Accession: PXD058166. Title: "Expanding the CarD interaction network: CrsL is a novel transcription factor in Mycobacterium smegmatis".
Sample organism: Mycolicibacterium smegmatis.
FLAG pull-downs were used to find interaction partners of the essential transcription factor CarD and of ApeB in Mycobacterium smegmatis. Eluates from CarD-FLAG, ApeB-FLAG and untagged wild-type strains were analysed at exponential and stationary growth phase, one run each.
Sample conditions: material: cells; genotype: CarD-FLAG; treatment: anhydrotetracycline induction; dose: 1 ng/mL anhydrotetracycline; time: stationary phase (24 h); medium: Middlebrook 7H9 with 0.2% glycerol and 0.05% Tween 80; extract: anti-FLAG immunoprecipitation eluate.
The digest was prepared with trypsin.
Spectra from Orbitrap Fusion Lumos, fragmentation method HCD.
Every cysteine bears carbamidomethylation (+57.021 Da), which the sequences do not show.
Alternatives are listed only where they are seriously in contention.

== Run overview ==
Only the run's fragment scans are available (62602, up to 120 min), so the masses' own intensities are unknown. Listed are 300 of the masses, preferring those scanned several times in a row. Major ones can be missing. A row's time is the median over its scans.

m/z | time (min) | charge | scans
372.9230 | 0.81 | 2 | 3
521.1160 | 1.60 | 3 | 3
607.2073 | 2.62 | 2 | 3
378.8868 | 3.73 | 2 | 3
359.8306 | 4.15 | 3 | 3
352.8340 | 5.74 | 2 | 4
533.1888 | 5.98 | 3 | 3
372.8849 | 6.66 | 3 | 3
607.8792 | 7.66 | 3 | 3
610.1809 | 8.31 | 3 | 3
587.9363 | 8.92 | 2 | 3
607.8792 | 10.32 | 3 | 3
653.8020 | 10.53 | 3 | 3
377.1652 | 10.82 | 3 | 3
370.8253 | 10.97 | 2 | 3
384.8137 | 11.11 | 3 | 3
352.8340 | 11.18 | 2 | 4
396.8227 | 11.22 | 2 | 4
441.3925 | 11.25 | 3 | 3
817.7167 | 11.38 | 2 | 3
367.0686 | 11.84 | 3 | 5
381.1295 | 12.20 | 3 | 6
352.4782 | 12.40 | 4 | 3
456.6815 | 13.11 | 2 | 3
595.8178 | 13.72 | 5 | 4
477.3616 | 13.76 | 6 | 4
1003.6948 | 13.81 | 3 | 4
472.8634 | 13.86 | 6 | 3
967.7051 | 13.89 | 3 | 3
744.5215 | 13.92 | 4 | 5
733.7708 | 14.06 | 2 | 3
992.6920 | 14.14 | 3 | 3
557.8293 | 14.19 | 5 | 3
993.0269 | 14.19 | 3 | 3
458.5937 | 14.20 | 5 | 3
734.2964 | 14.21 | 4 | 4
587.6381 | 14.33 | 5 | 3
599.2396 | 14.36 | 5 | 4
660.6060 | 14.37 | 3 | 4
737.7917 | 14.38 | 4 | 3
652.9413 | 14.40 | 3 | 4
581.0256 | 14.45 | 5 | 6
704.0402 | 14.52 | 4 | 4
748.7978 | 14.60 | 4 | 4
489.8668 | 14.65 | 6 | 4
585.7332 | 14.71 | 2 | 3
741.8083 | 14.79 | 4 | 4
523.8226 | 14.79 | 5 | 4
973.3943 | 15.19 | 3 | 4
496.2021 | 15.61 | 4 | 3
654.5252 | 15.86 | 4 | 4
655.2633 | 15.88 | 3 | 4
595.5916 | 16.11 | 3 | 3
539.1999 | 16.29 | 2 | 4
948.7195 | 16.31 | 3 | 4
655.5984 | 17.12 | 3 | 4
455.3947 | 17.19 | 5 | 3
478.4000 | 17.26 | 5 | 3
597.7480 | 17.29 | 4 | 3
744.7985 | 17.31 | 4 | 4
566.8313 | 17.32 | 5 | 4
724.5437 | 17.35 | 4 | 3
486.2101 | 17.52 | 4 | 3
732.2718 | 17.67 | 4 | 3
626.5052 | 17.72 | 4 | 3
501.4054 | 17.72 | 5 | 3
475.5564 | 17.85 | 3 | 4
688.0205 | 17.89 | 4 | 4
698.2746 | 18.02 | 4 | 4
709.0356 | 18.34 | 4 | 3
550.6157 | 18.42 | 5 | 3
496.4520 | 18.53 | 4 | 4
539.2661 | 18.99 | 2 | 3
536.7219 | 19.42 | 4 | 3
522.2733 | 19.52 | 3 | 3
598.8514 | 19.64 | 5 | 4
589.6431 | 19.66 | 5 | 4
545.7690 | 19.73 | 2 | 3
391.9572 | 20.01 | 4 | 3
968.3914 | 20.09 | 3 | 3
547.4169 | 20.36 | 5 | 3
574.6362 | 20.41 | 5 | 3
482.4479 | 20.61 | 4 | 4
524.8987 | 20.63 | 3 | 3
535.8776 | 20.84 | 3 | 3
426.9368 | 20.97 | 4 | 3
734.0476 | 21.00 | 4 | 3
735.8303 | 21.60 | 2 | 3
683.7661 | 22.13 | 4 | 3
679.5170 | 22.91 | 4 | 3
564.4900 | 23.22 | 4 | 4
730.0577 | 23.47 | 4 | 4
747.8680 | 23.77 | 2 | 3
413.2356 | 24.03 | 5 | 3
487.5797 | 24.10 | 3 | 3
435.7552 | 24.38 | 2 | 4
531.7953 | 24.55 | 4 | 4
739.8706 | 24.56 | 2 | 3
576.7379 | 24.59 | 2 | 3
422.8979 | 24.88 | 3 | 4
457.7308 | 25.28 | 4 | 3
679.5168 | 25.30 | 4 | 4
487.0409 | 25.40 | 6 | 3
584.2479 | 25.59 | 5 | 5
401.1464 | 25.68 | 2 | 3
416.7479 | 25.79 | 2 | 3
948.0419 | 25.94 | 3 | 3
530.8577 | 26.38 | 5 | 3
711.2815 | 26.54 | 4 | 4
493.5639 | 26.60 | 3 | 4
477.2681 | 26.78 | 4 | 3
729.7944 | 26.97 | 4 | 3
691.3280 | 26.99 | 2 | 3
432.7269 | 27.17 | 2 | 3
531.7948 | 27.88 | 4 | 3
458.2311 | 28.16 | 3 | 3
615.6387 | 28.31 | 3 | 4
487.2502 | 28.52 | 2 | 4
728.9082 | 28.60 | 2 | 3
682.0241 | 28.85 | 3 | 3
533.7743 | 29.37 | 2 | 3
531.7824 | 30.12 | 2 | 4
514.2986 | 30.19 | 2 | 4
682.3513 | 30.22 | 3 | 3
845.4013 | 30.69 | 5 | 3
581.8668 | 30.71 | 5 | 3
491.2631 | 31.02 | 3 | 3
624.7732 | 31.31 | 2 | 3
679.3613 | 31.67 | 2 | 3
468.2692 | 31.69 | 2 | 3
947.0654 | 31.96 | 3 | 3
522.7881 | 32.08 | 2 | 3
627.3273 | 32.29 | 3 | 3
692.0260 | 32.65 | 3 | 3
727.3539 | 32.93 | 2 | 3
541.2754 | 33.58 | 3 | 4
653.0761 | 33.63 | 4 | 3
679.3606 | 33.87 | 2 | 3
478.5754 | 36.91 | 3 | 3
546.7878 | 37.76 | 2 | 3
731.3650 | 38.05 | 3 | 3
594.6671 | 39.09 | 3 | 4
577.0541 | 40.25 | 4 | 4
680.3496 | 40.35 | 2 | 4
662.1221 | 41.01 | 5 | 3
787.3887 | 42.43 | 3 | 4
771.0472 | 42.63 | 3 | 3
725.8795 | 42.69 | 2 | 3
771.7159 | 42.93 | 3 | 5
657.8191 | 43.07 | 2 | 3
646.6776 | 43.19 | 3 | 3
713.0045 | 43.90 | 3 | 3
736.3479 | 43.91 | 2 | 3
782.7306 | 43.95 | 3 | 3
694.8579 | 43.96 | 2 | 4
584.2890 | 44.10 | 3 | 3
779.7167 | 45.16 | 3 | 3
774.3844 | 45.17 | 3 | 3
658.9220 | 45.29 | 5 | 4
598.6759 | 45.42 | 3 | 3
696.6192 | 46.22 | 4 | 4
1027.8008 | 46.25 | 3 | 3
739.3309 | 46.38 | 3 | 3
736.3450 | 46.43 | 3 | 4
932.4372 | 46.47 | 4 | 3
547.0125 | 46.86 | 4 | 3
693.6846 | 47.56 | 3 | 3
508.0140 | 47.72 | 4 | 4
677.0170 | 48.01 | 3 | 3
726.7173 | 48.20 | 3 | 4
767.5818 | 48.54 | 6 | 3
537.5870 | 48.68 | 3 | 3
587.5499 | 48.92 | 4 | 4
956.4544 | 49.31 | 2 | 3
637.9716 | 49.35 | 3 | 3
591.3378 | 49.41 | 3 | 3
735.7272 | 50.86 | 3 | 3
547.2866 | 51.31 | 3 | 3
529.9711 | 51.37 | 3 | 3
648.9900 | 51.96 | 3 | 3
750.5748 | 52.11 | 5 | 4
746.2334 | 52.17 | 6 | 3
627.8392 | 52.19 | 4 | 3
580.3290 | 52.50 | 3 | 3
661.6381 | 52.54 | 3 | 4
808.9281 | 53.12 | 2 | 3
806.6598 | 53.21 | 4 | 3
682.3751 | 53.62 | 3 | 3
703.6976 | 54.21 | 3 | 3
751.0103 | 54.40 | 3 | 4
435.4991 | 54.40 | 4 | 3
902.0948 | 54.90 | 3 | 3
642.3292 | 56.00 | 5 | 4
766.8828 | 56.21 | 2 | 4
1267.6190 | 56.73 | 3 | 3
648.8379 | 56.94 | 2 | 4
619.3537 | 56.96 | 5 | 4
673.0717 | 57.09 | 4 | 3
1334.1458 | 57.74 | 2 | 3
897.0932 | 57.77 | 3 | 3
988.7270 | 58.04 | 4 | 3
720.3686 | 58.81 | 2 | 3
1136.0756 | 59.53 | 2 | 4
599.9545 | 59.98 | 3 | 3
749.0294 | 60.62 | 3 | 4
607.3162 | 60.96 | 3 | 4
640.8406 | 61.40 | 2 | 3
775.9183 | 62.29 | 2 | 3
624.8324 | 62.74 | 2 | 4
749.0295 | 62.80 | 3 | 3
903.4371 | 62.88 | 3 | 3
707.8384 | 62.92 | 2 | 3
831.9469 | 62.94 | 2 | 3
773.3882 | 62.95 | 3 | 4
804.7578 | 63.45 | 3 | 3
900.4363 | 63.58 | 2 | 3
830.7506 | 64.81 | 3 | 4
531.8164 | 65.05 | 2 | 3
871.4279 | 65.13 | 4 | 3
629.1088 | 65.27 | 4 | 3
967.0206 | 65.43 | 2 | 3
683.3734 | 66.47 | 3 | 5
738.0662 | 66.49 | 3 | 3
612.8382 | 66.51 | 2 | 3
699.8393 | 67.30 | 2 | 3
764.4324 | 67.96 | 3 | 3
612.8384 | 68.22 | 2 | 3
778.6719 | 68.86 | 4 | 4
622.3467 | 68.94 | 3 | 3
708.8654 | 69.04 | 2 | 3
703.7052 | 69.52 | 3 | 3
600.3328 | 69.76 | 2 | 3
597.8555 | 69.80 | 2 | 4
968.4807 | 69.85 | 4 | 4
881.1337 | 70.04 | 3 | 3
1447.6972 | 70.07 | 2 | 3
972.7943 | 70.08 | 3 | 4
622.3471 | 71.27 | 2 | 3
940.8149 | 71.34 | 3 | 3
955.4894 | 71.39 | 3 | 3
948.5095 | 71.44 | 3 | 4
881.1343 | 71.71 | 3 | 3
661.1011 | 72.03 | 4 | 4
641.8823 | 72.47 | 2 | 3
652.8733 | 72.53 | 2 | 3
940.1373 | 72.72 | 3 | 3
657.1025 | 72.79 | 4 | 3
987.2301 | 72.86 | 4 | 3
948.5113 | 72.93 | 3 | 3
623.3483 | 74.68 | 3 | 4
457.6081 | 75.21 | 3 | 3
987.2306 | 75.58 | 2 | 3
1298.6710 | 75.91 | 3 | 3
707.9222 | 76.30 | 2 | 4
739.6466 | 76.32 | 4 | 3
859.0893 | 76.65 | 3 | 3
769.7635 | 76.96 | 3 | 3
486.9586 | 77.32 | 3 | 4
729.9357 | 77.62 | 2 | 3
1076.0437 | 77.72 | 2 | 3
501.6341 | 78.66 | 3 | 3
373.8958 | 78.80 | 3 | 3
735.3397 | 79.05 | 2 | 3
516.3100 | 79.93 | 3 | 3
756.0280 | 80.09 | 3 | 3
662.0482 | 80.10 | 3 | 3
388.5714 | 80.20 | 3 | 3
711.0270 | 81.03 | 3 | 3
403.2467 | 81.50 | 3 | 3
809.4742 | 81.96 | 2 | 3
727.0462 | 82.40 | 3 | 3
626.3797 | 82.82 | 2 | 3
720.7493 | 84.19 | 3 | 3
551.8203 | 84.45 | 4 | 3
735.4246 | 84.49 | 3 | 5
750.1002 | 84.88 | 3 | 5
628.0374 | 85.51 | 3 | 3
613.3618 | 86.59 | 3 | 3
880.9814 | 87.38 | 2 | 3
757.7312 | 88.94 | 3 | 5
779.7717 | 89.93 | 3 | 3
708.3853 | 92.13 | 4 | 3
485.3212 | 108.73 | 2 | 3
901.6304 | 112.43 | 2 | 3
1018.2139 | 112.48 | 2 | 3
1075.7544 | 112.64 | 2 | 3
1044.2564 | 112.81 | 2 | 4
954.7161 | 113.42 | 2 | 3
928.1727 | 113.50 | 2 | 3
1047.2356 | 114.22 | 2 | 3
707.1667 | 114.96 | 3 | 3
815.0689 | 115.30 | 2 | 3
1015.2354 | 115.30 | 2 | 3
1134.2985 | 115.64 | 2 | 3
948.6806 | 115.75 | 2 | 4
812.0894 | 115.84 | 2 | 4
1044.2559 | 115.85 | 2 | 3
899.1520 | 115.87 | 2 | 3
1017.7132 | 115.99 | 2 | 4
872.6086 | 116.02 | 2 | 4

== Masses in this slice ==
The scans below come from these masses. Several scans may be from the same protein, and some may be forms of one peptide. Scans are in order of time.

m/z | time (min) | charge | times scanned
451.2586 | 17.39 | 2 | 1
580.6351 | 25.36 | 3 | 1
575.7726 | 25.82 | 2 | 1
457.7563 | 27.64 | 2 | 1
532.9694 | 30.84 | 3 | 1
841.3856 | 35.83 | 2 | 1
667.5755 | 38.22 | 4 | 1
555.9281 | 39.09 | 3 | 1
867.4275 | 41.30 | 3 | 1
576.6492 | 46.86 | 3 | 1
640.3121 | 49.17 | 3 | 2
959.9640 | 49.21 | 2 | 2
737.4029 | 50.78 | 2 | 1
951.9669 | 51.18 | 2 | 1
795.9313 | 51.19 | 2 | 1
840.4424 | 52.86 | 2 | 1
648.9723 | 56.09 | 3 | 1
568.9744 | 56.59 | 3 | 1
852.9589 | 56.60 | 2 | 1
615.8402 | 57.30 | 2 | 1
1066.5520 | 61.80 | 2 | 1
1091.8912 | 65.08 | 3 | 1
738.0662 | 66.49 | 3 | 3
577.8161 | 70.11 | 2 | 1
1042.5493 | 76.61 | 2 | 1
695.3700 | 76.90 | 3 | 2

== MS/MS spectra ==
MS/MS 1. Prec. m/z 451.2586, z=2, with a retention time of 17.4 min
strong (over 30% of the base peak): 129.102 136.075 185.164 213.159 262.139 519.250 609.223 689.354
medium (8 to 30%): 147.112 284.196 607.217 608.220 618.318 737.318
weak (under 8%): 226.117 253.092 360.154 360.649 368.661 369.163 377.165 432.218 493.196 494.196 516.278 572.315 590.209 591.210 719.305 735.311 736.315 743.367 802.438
Fragment assignments: y4 at 432.218 | y5 at 519.250 | y6 at 618.318 | y7 at 689.354 | y8 at 802.438 | b2 at 213.159 | b3 at 284.196 | a2 at 185.164
Match: VLAVSGAER
Certainty: firm, 99%
Protein: Secreted protein (MSMEG_4210, A0QZZ9)

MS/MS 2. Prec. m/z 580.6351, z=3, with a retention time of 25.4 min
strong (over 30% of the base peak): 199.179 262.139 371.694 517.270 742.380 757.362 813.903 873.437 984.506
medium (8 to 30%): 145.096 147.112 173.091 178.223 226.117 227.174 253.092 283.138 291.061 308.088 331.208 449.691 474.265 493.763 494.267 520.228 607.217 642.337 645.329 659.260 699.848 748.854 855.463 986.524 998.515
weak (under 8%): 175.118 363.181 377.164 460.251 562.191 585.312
Fragment assignments: y1 at 175.118 | y3 at 331.208 | y4 at 460.251 | y5 at 517.270 | y6 at 645.329 | y7 at 742.380 | y7^2 at 371.694 | y8 at 855.463 | y9 at 984.506 | y11^2 at 585.312 | y12^2 at 642.337 | y13^2 at 699.848 | y14^2 at 757.362 | y15^2 at 813.903 | b2 at 227.174 | b9 at 998.515 | y7-NH3^2 at 363.181 | y14-NH3^2 at 748.854 | a2 at 199.179 | internal PQ at 226.117 | internal PQG at 283.138
Match: ILDDNGKELPQGEVGR
Certainty: firm, 99%
Protein: Long-chain-fatty-acid--CoA ligase FadD13 (fadD2, I7G3K8)

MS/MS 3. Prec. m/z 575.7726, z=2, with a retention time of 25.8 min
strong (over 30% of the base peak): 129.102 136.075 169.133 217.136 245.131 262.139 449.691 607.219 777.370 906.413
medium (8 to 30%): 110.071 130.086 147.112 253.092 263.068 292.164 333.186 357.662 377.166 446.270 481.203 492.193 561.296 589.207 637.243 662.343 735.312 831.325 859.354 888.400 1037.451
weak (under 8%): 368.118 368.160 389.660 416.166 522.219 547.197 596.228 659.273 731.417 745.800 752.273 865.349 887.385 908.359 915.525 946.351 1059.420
Fragment assignments: y3 at 333.186 | y4 at 446.270 | y5 at 561.296 | y6 at 662.343 | y7 at 777.370 | y8 at 906.413 | y9 at 1037.451 | b2 at 245.131 | y8-H2O at 888.400 | a2 at 217.136
Match: IMEDTDITGR
Certainty: firm, 99%
Protein: Secreted protein (MSMEG_4210, A0QZZ9)

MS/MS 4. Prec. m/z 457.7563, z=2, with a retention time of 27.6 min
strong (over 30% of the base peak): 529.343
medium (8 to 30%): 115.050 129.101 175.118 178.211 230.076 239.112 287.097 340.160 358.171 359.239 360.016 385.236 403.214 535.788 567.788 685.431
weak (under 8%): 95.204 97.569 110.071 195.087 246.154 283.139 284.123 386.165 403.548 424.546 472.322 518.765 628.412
Fragment assignments: y1 at 175.118 | y2 at 246.154 | y3 at 359.239 | y4 at 472.322 | y5 at 529.343 | y6 at 628.412 | y7 at 685.431 | b2 at 115.050 | b3 at 230.076 | b4 at 287.097 | b5 at 386.165 | a5 at 358.171
Match: GGDGVGILAR
Certainty: firm, 99%
Protein: Long-chain-fatty-acid--CoA ligase FadD13 (fadD2, I7G3K8)

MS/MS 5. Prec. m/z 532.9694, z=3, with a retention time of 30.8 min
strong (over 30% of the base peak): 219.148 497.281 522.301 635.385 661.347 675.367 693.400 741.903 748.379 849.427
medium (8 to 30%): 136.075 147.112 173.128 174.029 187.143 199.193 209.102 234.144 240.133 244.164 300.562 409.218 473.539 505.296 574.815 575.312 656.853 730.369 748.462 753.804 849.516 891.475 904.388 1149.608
Fragment assignments: y1 at 147.112 | y2 at 244.164 | y7 at 661.347 | y8 at 748.379 | y9 at 849.427 | b2 at 209.102 | b4 at 409.218 | b5 at 522.301 | b6 at 635.385 | b7 at 748.462 | b8 at 849.516 | y8-H2O at 730.369
Match: HASIIILTSGTTGTPK
Certainty: firm, 99%
Protein: Long-chain-fatty-acid--CoA ligase FadD13 (fadD2, I7G3K8)

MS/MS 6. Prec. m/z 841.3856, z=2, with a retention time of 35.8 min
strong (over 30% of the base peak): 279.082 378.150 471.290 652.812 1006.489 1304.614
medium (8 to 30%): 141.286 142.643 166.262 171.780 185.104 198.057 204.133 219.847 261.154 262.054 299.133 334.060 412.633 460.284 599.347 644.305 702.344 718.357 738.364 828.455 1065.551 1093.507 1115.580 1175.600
Fragment assignments: y4 at 460.284 | y10 at 1006.489 | y13 at 1304.614 | y13^2 at 652.812 | y14^2 at 702.344 | b2 at 279.082 | b3 at 378.150 | internal PNS at 299.133
Match: MM(ox)VPNSPGGGYDLTAR
Certainty: tentative, 60%
Not ruled out: M(ox)MVPNSPGGGYDLTAR (speculative, 25%)
Protein: Secreted protein (MSMEG_4210, A0QZZ9)
Probably co-isolated: STGPYSM(ox)ITQQPLGGK (2+), giving y2 at 204.133 | y3 at 261.154 | y5 at 471.290 | y6 at 599.347 | y8 at 828.455 | y11 at 1175.600

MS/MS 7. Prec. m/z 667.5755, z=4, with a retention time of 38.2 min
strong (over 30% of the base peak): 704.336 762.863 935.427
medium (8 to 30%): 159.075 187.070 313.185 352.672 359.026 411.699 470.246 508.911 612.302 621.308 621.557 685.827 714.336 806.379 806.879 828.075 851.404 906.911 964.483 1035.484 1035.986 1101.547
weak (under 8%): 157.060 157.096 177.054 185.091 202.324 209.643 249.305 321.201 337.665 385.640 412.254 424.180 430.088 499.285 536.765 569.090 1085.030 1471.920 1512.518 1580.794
Fragment assignments: y6 at 704.336 | y6^2 at 352.672 | y7 at 851.404 | y8 at 964.483 | y9 at 1101.547 | y12^2 at 685.827 | y13^2 at 714.336 | y14^2 at 762.863 | y14^3 at 508.911 | y15^2 at 806.379 | y18^2 at 906.911 | y19^2 at 935.427 | y21^2 at 1035.484 | b2 at 187.070 | a2 at 159.075 | internal PS-CO at 157.096 | internal PS at 185.091 | internal PSK at 313.185 | internal PSKV at 412.254 | internal PGGPD at 424.180 | internal PSKVS at 499.285 | y15^2+i at 806.879 | y21^2+i at 1035.986
Match: ADPSKVSIGGGSSPGGPDHLFPMETAR
Certainty: firm, 99%
Protein: Secreted protein (MSMEG_4210, A0QZZ9)

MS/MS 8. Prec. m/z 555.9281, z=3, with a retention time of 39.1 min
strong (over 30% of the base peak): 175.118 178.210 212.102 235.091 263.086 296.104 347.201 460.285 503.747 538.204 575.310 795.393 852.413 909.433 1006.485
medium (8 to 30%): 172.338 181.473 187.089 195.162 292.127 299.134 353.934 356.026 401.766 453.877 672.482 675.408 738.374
Fragment assignments: y1 at 175.118 | y3 at 347.201 | y4 at 460.285 | y5 at 575.310 | y6 at 738.374 | y7 at 795.393 | y8 at 852.413 | y9 at 909.433 | y10 at 1006.485 | y10^2 at 503.747 | b2 at 263.086 | a2 at 235.091 | internal PN at 212.102 | internal PNS at 299.134
Match: MMVPNSPGGGYDLTAR
Certainty: firm, 99%
Protein: Secreted protein (MSMEG_4210, A0QZZ9)

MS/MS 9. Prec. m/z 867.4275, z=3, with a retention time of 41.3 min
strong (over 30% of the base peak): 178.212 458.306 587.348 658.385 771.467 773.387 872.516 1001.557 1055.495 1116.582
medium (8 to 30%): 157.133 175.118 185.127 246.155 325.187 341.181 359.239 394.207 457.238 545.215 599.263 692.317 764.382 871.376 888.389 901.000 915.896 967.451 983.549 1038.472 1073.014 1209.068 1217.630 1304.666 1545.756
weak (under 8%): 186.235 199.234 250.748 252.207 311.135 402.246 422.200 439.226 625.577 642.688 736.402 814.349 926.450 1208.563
Fragment assignments: y1 at 175.118 | y2 at 246.155 | y3 at 359.239 | y4 at 458.306 | y5 at 587.348 | y6 at 658.385 | y7 at 771.467 | y8 at 872.516 | y9 at 1001.557 | y10 at 1116.582 | y11 at 1217.630 | y12 at 1304.666 | y15 at 1545.756 | y15^2 at 773.387 | y23^2 at 1208.563 | b2 at 185.127 | b5 at 457.238 | b9 at 926.450 | b10 at 1055.495 | b14^2 at 692.317 | y9-H2O at 983.549 | y15-H2O^2 at 764.382 | b4-H2O at 325.187 | b5-H2O at 439.226 | b10-NH3 at 1038.472 | a2 at 157.133 | internal PDK at 341.181 | internal PSGSTD at 545.215 | internal PDKEE at 599.263 | y23^2+i at 1209.068
Match: ALGTNPDKEEPSGSTDETLAEVIAR
Certainty: firm, 99%
Protein: Long-chain-fatty-acid--CoA ligase FadD13 (fadD2, I7G3K8)

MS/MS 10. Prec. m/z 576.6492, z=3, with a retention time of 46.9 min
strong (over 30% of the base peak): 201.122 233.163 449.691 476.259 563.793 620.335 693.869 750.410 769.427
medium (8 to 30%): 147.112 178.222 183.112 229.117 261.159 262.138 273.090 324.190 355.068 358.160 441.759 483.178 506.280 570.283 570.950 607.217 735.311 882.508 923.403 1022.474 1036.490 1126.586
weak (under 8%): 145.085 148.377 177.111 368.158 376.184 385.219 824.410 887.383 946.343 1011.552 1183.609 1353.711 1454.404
Fragment assignments: y1 at 147.112 | y7 at 769.427 | y7^2 at 385.219 | y8 at 882.508 | y8^2 at 441.759 | y9 at 1011.552 | y9^2 at 506.280 | y10 at 1126.586 | y10^2 at 563.793 | y11^2 at 620.335 | y12^2 at 693.869 | y13^2 at 750.410 | b2 at 229.117 | b3-H2O at 324.190 | a2 at 201.122 | internal IF-CO at 233.163 | internal IF at 261.159 | internal LDE at 358.160 | internal FLD at 376.184
Match: EVIFLDELPRNPTGK
Certainty: firm, 99%
Protein: Long-chain-fatty-acid--CoA ligase FadD13 (fadD2, I7G3K8)

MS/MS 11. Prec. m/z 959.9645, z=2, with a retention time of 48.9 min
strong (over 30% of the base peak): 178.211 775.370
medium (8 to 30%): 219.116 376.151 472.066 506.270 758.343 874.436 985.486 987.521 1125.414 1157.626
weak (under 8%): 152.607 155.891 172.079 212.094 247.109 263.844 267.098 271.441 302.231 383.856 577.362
Fragment assignments: y4 at 506.270 | y7 at 775.370 | y8 at 874.436 | y9 at 987.521 | y11 at 1157.626 | b2 at 247.109 | b3 at 376.151 | y7-NH3 at 758.343 | a2 at 219.116
Match: M(ox)VEEQEGILVPGDSPFR
Certainty: good, 90%
Protein: Secreted protein (MSMEG_4210, A0QZZ9)

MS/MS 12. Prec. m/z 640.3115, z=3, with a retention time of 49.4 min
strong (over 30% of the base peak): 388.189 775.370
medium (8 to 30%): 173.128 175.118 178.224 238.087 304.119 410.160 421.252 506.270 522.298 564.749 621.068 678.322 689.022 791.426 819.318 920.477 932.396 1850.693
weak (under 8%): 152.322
Fragment assignments: y1 at 175.118 | y4 at 506.270 | y6 at 678.322 | y7 at 775.370 | y7^2 at 388.189 | b7 at 819.318 | b8 at 932.396
Match: M(ox)VEEQEGILVPGDSPFR
Certainty: good, 90%
Protein: Secreted protein (MSMEG_4210, A0QZZ9)

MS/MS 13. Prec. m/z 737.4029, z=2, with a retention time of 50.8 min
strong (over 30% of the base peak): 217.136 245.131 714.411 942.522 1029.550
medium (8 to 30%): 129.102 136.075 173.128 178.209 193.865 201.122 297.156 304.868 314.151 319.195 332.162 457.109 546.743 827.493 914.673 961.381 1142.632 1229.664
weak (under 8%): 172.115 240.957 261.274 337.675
Fragment assignments: y3 at 319.195 | y7 at 714.411 | y8 at 827.493 | y9 at 942.522 | y10 at 1029.550 | y11 at 1142.632 | y12 at 1229.664 | b2 at 245.131 | b3 at 332.162 | y1-H2O at 129.102 | y2-NH3 at 201.122 | b3-H2O at 314.151 | a2 at 217.136 | internal PAQ at 297.156
Match: MLSLSDLPAQVTAK
Certainty: firm, 99%
Protein: Long-chain-fatty-acid--CoA ligase FadD13 (fadD2, I7G3K8)

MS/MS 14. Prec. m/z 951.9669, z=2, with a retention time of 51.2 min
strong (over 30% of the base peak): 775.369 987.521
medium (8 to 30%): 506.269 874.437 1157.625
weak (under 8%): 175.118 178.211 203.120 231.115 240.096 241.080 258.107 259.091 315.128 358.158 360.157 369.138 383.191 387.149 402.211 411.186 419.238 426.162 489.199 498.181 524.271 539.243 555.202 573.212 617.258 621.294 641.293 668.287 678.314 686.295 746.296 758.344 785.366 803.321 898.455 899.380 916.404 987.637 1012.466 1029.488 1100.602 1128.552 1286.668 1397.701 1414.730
Relative to scan 12, the neutral mass is about 15.99 Da lighter. The peaks in common include that scan's y1, y4, y6 and y7. Shifted by that mass: that scan's b7 to 803.321, b8 to 916.404.
Fragment assignments: y1 at 175.118 | y3 at 419.238 | y4 at 506.269 | y5 at 621.294 | y6 at 678.314 | y7 at 775.369 | y8 at 874.437 | y9 at 987.521 | y10 at 1100.602 | y11 at 1157.625 | y12 at 1286.668 | y13 at 1414.730 | b2 at 231.115 | b3 at 360.157 | b4 at 489.199 | b5 at 617.258 | b6 at 746.296 | b7 at 803.321 | b8 at 916.404 | b9 at 1029.488 | b10 at 1128.552 | y3-NH3 at 402.211 | y7-NH3 at 758.344 | y13-NH3 at 1397.701 | b8-NH3 at 899.380 | b9-NH3 at 1012.466 | a2 at 203.120 | internal EQ-H2O at 240.096 | internal EE-H2O at 241.080 | internal EQ at 258.107 | internal EE at 259.091 | internal QEG at 315.128 | internal VEE at 358.158 | internal EEQ-H2O at 369.138 | internal EEQ at 387.149
Match: MVEEQEGILVPGDSPFR
Certainty: firm, 99%
Protein: Secreted protein (MSMEG_4210, A0QZZ9)

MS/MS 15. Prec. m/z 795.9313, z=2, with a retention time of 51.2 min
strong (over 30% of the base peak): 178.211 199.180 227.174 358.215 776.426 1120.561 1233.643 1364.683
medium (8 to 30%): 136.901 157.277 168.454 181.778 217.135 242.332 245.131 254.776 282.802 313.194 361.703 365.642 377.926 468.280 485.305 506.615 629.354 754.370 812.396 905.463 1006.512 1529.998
Fragment assignments: y4 at 485.305 | y6 at 629.354 | y7 at 776.426 | y8 at 905.463 | y9 at 1006.512 | y10 at 1120.561 | y11 at 1233.643 | y12 at 1364.683 | b2 at 227.174 | b3 at 358.215 | y4-NH3 at 468.280 | a2 at 199.180 | internal IM-CO at 217.135 | internal IM at 245.131
Match: IIMLNTEFSGPQIK
Certainty: firm, 99%
Protein: Long-chain-fatty-acid--CoA ligase FadD13 (fadD2, I7G3K8)

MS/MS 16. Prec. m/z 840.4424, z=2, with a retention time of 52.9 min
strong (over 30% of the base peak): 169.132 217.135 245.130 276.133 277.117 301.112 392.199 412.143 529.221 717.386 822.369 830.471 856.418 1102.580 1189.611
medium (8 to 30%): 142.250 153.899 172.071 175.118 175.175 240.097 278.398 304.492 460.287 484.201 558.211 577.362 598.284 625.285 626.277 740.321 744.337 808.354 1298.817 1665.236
Fragment assignments: y1 at 175.118 | y4 at 460.287 | y7 at 717.386 | y8 at 830.471 | y11 at 1102.580 | y12 at 1189.611 | b2 at 245.130 | b3 at 392.199 | a2 at 217.135
Match: IMFVSGSQLGAELATR
Certainty: firm, 99%
Protein: Long-chain-fatty-acid--CoA ligase FadD13 (fadD2, I7G3K8)

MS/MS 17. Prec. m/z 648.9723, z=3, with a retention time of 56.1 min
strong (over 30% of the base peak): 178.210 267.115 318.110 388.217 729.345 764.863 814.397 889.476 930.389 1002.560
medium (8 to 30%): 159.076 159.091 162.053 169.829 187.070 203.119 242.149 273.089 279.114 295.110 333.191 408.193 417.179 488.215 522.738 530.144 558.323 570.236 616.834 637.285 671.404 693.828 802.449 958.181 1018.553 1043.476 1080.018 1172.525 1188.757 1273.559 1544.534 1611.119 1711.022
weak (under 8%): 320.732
Fragment assignments: y2 at 333.191 | y7 at 930.389 | y8 at 1043.476 | y9 at 1172.525 | y10 at 1273.559 | y10^2 at 637.285 | y11^2 at 693.828 | y12^2 at 729.345 | y13^2 at 764.863 | y14^2 at 814.397 | b2 at 187.070 | b3 at 318.110 | b4 at 417.179 | b5 at 488.215 | a2 at 159.076 | internal VAA at 242.149 | W immonium at 159.091
Match: DAMVAALTELHDTDEWK
Certainty: firm, 99%
Protein: Secreted protein (MSMEG_4210, A0QZZ9)
Probably co-isolated: M(ox)FLSMLGIGPSK (2+), giving b2 at 295.110 | y4 at 388.217 | b3 at 408.193 | y6 at 558.323 | y7 at 671.404 | y8 at 802.449 | y9 at 889.476 | y10 at 1002.560

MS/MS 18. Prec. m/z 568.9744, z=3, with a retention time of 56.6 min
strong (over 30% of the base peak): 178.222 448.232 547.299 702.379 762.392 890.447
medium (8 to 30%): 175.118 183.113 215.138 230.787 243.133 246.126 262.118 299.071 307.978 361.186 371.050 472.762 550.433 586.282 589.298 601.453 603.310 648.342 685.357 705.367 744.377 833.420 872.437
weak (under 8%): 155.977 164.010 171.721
Fragment assignments: y1 at 175.118 | y4 at 448.232 | y5 at 547.299 | y6 at 648.342 | y7 at 705.367 | y8 at 762.392 | y9 at 833.420 | y10 at 890.447 | b2 at 243.133 | b5 at 603.310 | b6 at 702.379 | y8-H2O at 744.377 | y10-H2O at 872.437 | b5-NH3 at 586.282 | b6-NH3 at 685.357 | a2 at 215.138 | internal FN at 262.118 | internal VFN at 361.186
Match: IEVFNVIGAGGTVAMAR
Certainty: firm, 99%
Protein: Secreted protein (MSMEG_4210, A0QZZ9)

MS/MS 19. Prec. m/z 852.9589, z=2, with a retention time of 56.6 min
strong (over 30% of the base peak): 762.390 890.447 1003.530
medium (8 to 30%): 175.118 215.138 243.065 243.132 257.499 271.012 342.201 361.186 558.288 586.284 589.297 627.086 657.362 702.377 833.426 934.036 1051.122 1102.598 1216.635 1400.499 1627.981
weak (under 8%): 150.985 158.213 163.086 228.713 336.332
The same neutral mass as scan 18, at another charge and at about the same time. Recurring here: scan 18's b2, b6, y1, y8, y9 and y10.
Fragment assignments: y1 at 175.118 | y8 at 762.390 | y9 at 833.426 | y10 at 890.447 | y11 at 1003.530 | y12 at 1102.598 | y13 at 1216.635 | b2 at 243.132 | b3 at 342.201 | b6 at 702.377 | b5-NH3 at 586.284 | a2 at 215.138 | internal VFN at 361.186
Match: IEVFNVIGAGGTVAMAR
Certainty: firm, 99%
Protein: Secreted protein (MSMEG_4210, A0QZZ9)

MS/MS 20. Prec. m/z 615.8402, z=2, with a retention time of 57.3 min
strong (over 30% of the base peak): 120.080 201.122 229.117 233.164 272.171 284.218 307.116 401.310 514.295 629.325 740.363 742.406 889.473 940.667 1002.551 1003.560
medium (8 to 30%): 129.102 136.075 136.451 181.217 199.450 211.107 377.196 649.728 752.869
Compared with scan 10, the neutral mass is about 497.26 Da lighter. The peaks in common include that scan's b2. Shifted by that mass: that scan's y7 to 272.171 (y2 here), y9 to 514.295 (y4 here), y10 to 629.325 (y5 here).
Fragment assignments: y2 at 272.171 | y4 at 514.295 | y5 at 629.325 | y6 at 742.406 | y7 at 889.473 | y8 at 1002.551 | b2 at 229.117 | b2-H2O at 211.107 | a2 at 201.122 | F immonium at 120.080 | y8+i at 1003.560
Match: EVIFLDELPR
Certainty: firm, 99%
Protein: Long-chain-fatty-acid--CoA ligase FadD13 (fadD2, I7G3K8)

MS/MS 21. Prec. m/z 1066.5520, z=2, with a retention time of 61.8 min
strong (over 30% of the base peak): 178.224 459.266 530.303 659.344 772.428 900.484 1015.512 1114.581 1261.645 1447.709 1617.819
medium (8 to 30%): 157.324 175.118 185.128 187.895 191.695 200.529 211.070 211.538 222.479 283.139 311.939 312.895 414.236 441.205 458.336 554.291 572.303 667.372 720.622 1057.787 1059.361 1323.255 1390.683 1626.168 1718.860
Fragment assignments: y1 at 175.118 | y4 at 459.266 | y5 at 530.303 | y6 at 659.344 | y7 at 772.428 | y8 at 900.484 | y9 at 1015.512 | y10 at 1114.581 | y11 at 1261.645 | y12 at 1390.683 | y13 at 1447.709 | y15 at 1617.819 | y16 at 1718.860 | b2 at 185.128 | b5 at 414.236 | b7 at 572.303 | b7-H2O at 554.291 | b8-H2O at 667.372
Match: IAAGTTGLGEFVDQIEAGQVR
Certainty: firm, 99%
Protein: Secreted protein (MSMEG_4210, A0QZZ9)

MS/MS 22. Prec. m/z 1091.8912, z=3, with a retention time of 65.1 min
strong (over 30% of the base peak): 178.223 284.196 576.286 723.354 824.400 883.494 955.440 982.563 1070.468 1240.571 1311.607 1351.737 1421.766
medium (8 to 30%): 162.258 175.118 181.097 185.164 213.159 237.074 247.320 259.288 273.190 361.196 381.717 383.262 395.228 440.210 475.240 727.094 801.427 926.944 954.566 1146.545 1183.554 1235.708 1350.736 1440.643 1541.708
Fragment assignments: y1 at 175.118 | y2 at 361.196 | y3 at 475.240 | y4 at 576.286 | y5 at 723.354 | y6 at 824.400 | y7 at 955.440 | y8 at 1070.468 | y9 at 1183.554 | y10 at 1240.571 | y11 at 1311.607 | y12 at 1440.643 | y13 at 1541.708 | y16^2 at 926.944 | y21^2 at 1146.545 | b2 at 213.159 | b3 at 284.196 | b4 at 383.262 | b9 at 883.494 | b10 at 982.563 | b13 at 1235.708 | b14 at 1350.736 | b15 at 1421.766 | b17-H2O^2 at 801.427 | a2 at 185.164 | a10 at 954.566 | internal PGVDA at 440.210 | b14+i at 1351.737
Match: VLAVSGAERVPGVDAPTLTEAGIDMTFTNWR
Certainty: firm, 99%
Protein: Secreted protein (MSMEG_4210, A0QZZ9)

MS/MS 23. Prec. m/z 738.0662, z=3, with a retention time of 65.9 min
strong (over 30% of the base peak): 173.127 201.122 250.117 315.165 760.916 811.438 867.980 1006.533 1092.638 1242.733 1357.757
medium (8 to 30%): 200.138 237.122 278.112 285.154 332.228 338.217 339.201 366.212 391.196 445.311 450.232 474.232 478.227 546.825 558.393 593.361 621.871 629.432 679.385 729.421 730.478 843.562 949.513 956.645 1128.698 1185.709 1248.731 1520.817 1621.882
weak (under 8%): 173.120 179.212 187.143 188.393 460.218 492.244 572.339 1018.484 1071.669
Fragment assignments: y3 at 332.228 | y4 at 445.311 | y5 at 558.393 | y6 at 629.432 | y7 at 730.478 | y8 at 843.562 | y9 at 956.645 | y10 at 1071.669 | y11 at 1128.698 | y12 at 1185.709 | y12^2 at 593.361 | y13 at 1242.733 | y13^2 at 621.871 | y14 at 1357.757 | y14^2 at 679.385 | y15 at 1520.817 | y15^2 at 760.916 | y16 at 1621.882 | y16^2 at 811.438 | y17^2 at 867.980 | y18^2 at 949.513 | y19^2 at 1006.533 | b2 at 201.122 | b3 at 315.165 | b4 at 478.227 | b4-H2O at 460.218 | a2 at 173.127 | a4 at 450.232 | internal NY-CO at 250.117 | internal NY at 278.112 | internal NYI at 391.196 | internal NYIT at 492.244
Match: TVNYITYDGGGDLLTALLGKK
Certainty: firm, 99%
Protein: Secreted protein (MSMEG_4210, A0QZZ9)

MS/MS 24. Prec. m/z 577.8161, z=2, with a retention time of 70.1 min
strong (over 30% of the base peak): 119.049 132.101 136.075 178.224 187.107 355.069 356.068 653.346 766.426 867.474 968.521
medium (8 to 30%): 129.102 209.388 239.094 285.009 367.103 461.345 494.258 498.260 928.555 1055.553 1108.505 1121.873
Fragment assignments: y1 at 132.101 | y6 at 653.346 | y7 at 766.426 | y8 at 867.474 | y9 at 968.521 | y10 at 1055.553 | b2 at 187.107
Match: VSTTLTDLGLL and a sodium ion in place of a proton (+21.982 Da), position not fixed by the fragments
Certainty: good, 90%
Protein: Secreted protein (MSMEG_4210, A0QZZ9)

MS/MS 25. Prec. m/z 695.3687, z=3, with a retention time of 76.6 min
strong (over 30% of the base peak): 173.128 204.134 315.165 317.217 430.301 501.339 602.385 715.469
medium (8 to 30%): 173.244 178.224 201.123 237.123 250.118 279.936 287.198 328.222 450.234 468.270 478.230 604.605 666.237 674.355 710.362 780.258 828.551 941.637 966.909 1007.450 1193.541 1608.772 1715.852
Relative to scan 23, the neutral mass is about 128.09 Da lighter. Shared peaks include that scan's b2, b3 and b4. Shifted by that mass: that scan's y3 to 204.134 (y2 here), y4 to 317.217 (y3 here), y5 to 430.301 (y4 here), y6 to 501.339 (y5 here), y7 to 602.385 (y6 here).
Fragment assignments: y2 at 204.134 | y3 at 317.217 | y4 at 430.301 | y5 at 501.339 | y6 at 602.385 | y7 at 715.469 | y8 at 828.551 | b2 at 201.123 | b3 at 315.165 | b4 at 478.230 | b6-H2O at 674.355 | a2 at 173.128 | a4 at 450.234 | internal LLT at 328.222
Match: TVNYITYDGGGDLLTALLGK
Certainty: firm, 99%
Protein: Secreted protein (MSMEG_4210, A0QZZ9)

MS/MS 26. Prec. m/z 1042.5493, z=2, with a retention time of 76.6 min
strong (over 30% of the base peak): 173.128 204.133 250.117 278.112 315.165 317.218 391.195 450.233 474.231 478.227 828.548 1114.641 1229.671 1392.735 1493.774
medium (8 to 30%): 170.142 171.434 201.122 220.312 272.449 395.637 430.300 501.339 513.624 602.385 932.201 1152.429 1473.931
The same neutral mass as scan 25, in a different charge state and at about the same time. Shared peaks include scan 25's b3, b4, y2, y3, y4, y5, y6 and y8.
Fragment assignments: y2 at 204.133 | y3 at 317.218 | y4 at 430.300 | y5 at 501.339 | y6 at 602.385 | y8 at 828.548 | y12 at 1114.641 | y13 at 1229.671 | y14 at 1392.735 | y15 at 1493.774 | b2 at 201.122 | b3 at 315.165 | b4 at 478.227 | a2 at 173.128 | a4 at 450.233 | internal NY-CO at 250.117 | internal NY at 278.112 | internal NYI at 391.195
Match: TVNYITYDGGGDLLTALLGK
Certainty: firm, 99%
Protein: Secreted protein (MSMEG_4210, A0QZZ9)

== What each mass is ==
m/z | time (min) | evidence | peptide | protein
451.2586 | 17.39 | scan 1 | VLAVSGAER | Secreted protein (A0QZZ9)
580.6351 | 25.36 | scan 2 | ILDDNGKELPQGEVGR | fadD2
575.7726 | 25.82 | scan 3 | IMEDTDITGR | Secreted protein (A0QZZ9)
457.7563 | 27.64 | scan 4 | GGDGVGILAR | fadD2
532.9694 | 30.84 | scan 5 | HASIIILTSGTTGTPK | fadD2
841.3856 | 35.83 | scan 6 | MM(ox)VPNSPGGGYDLTAR (site uncertain) | Secreted protein (A0QZZ9)
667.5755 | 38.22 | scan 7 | ADPSKVSIGGGSSPGGPDHLFPMETAR | Secreted protein (A0QZZ9)
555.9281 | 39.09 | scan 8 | MMVPNSPGGGYDLTAR | Secreted protein (A0QZZ9)
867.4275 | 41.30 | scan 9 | ALGTNPDKEEPSGSTDETLAEVIAR | fadD2
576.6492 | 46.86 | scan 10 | EVIFLDELPRNPTGK | fadD2
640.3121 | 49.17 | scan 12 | M(ox)VEEQEGILVPGDSPFR | Secreted protein (A0QZZ9)
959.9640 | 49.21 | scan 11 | M(ox)VEEQEGILVPGDSPFR | Secreted protein (A0QZZ9)
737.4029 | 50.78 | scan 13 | MLSLSDLPAQVTAK | fadD2
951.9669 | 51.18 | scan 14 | MVEEQEGILVPGDSPFR | Secreted protein (A0QZZ9)
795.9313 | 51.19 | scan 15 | IIMLNTEFSGPQIK | fadD2
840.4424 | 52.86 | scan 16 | IMFVSGSQLGAELATR | fadD2
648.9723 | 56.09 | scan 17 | DAMVAALTELHDTDEWK | Secreted protein (A0QZZ9)
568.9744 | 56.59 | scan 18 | IEVFNVIGAGGTVAMAR | Secreted protein (A0QZZ9)
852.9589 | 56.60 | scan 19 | IEVFNVIGAGGTVAMAR | Secreted protein (A0QZZ9)
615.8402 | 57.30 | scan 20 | EVIFLDELPR | fadD2
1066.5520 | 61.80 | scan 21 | IAAGTTGLGEFVDQIEAGQVR | Secreted protein (A0QZZ9)
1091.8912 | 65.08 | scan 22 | VLAVSGAERVPGVDAPTLTEAGIDMTFTNWR | Secreted protein (A0QZZ9)
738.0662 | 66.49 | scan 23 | TVNYITYDGGGDLLTALLGKK | Secreted protein (A0QZZ9)
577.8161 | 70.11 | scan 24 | VSTTLTDLGLL + a sodium ion in place of a proton (+21.982 Da) (site open) | Secreted protein (A0QZZ9)
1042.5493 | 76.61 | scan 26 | TVNYITYDGGGDLLTALLGK | Secreted protein (A0QZZ9)
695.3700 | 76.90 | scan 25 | TVNYITYDGGGDLLTALLGK | Secreted protein (A0QZZ9)

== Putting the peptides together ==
- Scans 1, 3, 6, 7, 8, 11, 12, 14, 17, 18, 19, 21, 22, 23, 24, 25 and 26: 12 peptides of Secreted protein (MSMEG_4210, A0QZZ9). These scans cover residues 39-54, 59-85, 125-141, 152-178, 186-258, 272-288 and 317-327 of its 327 residues.
- Scans 2, 4, 5, 9, 10, 13, 15, 16 and 20: 9 peptides of Long-chain-fatty-acid--CoA ligase FadD13 (fadD2, I7G3K8). These scans cover residues 1-14, 106-115, 134-147, 180-204, 216-231, 335-350, 397-412 and 533-547 of its 558 residues.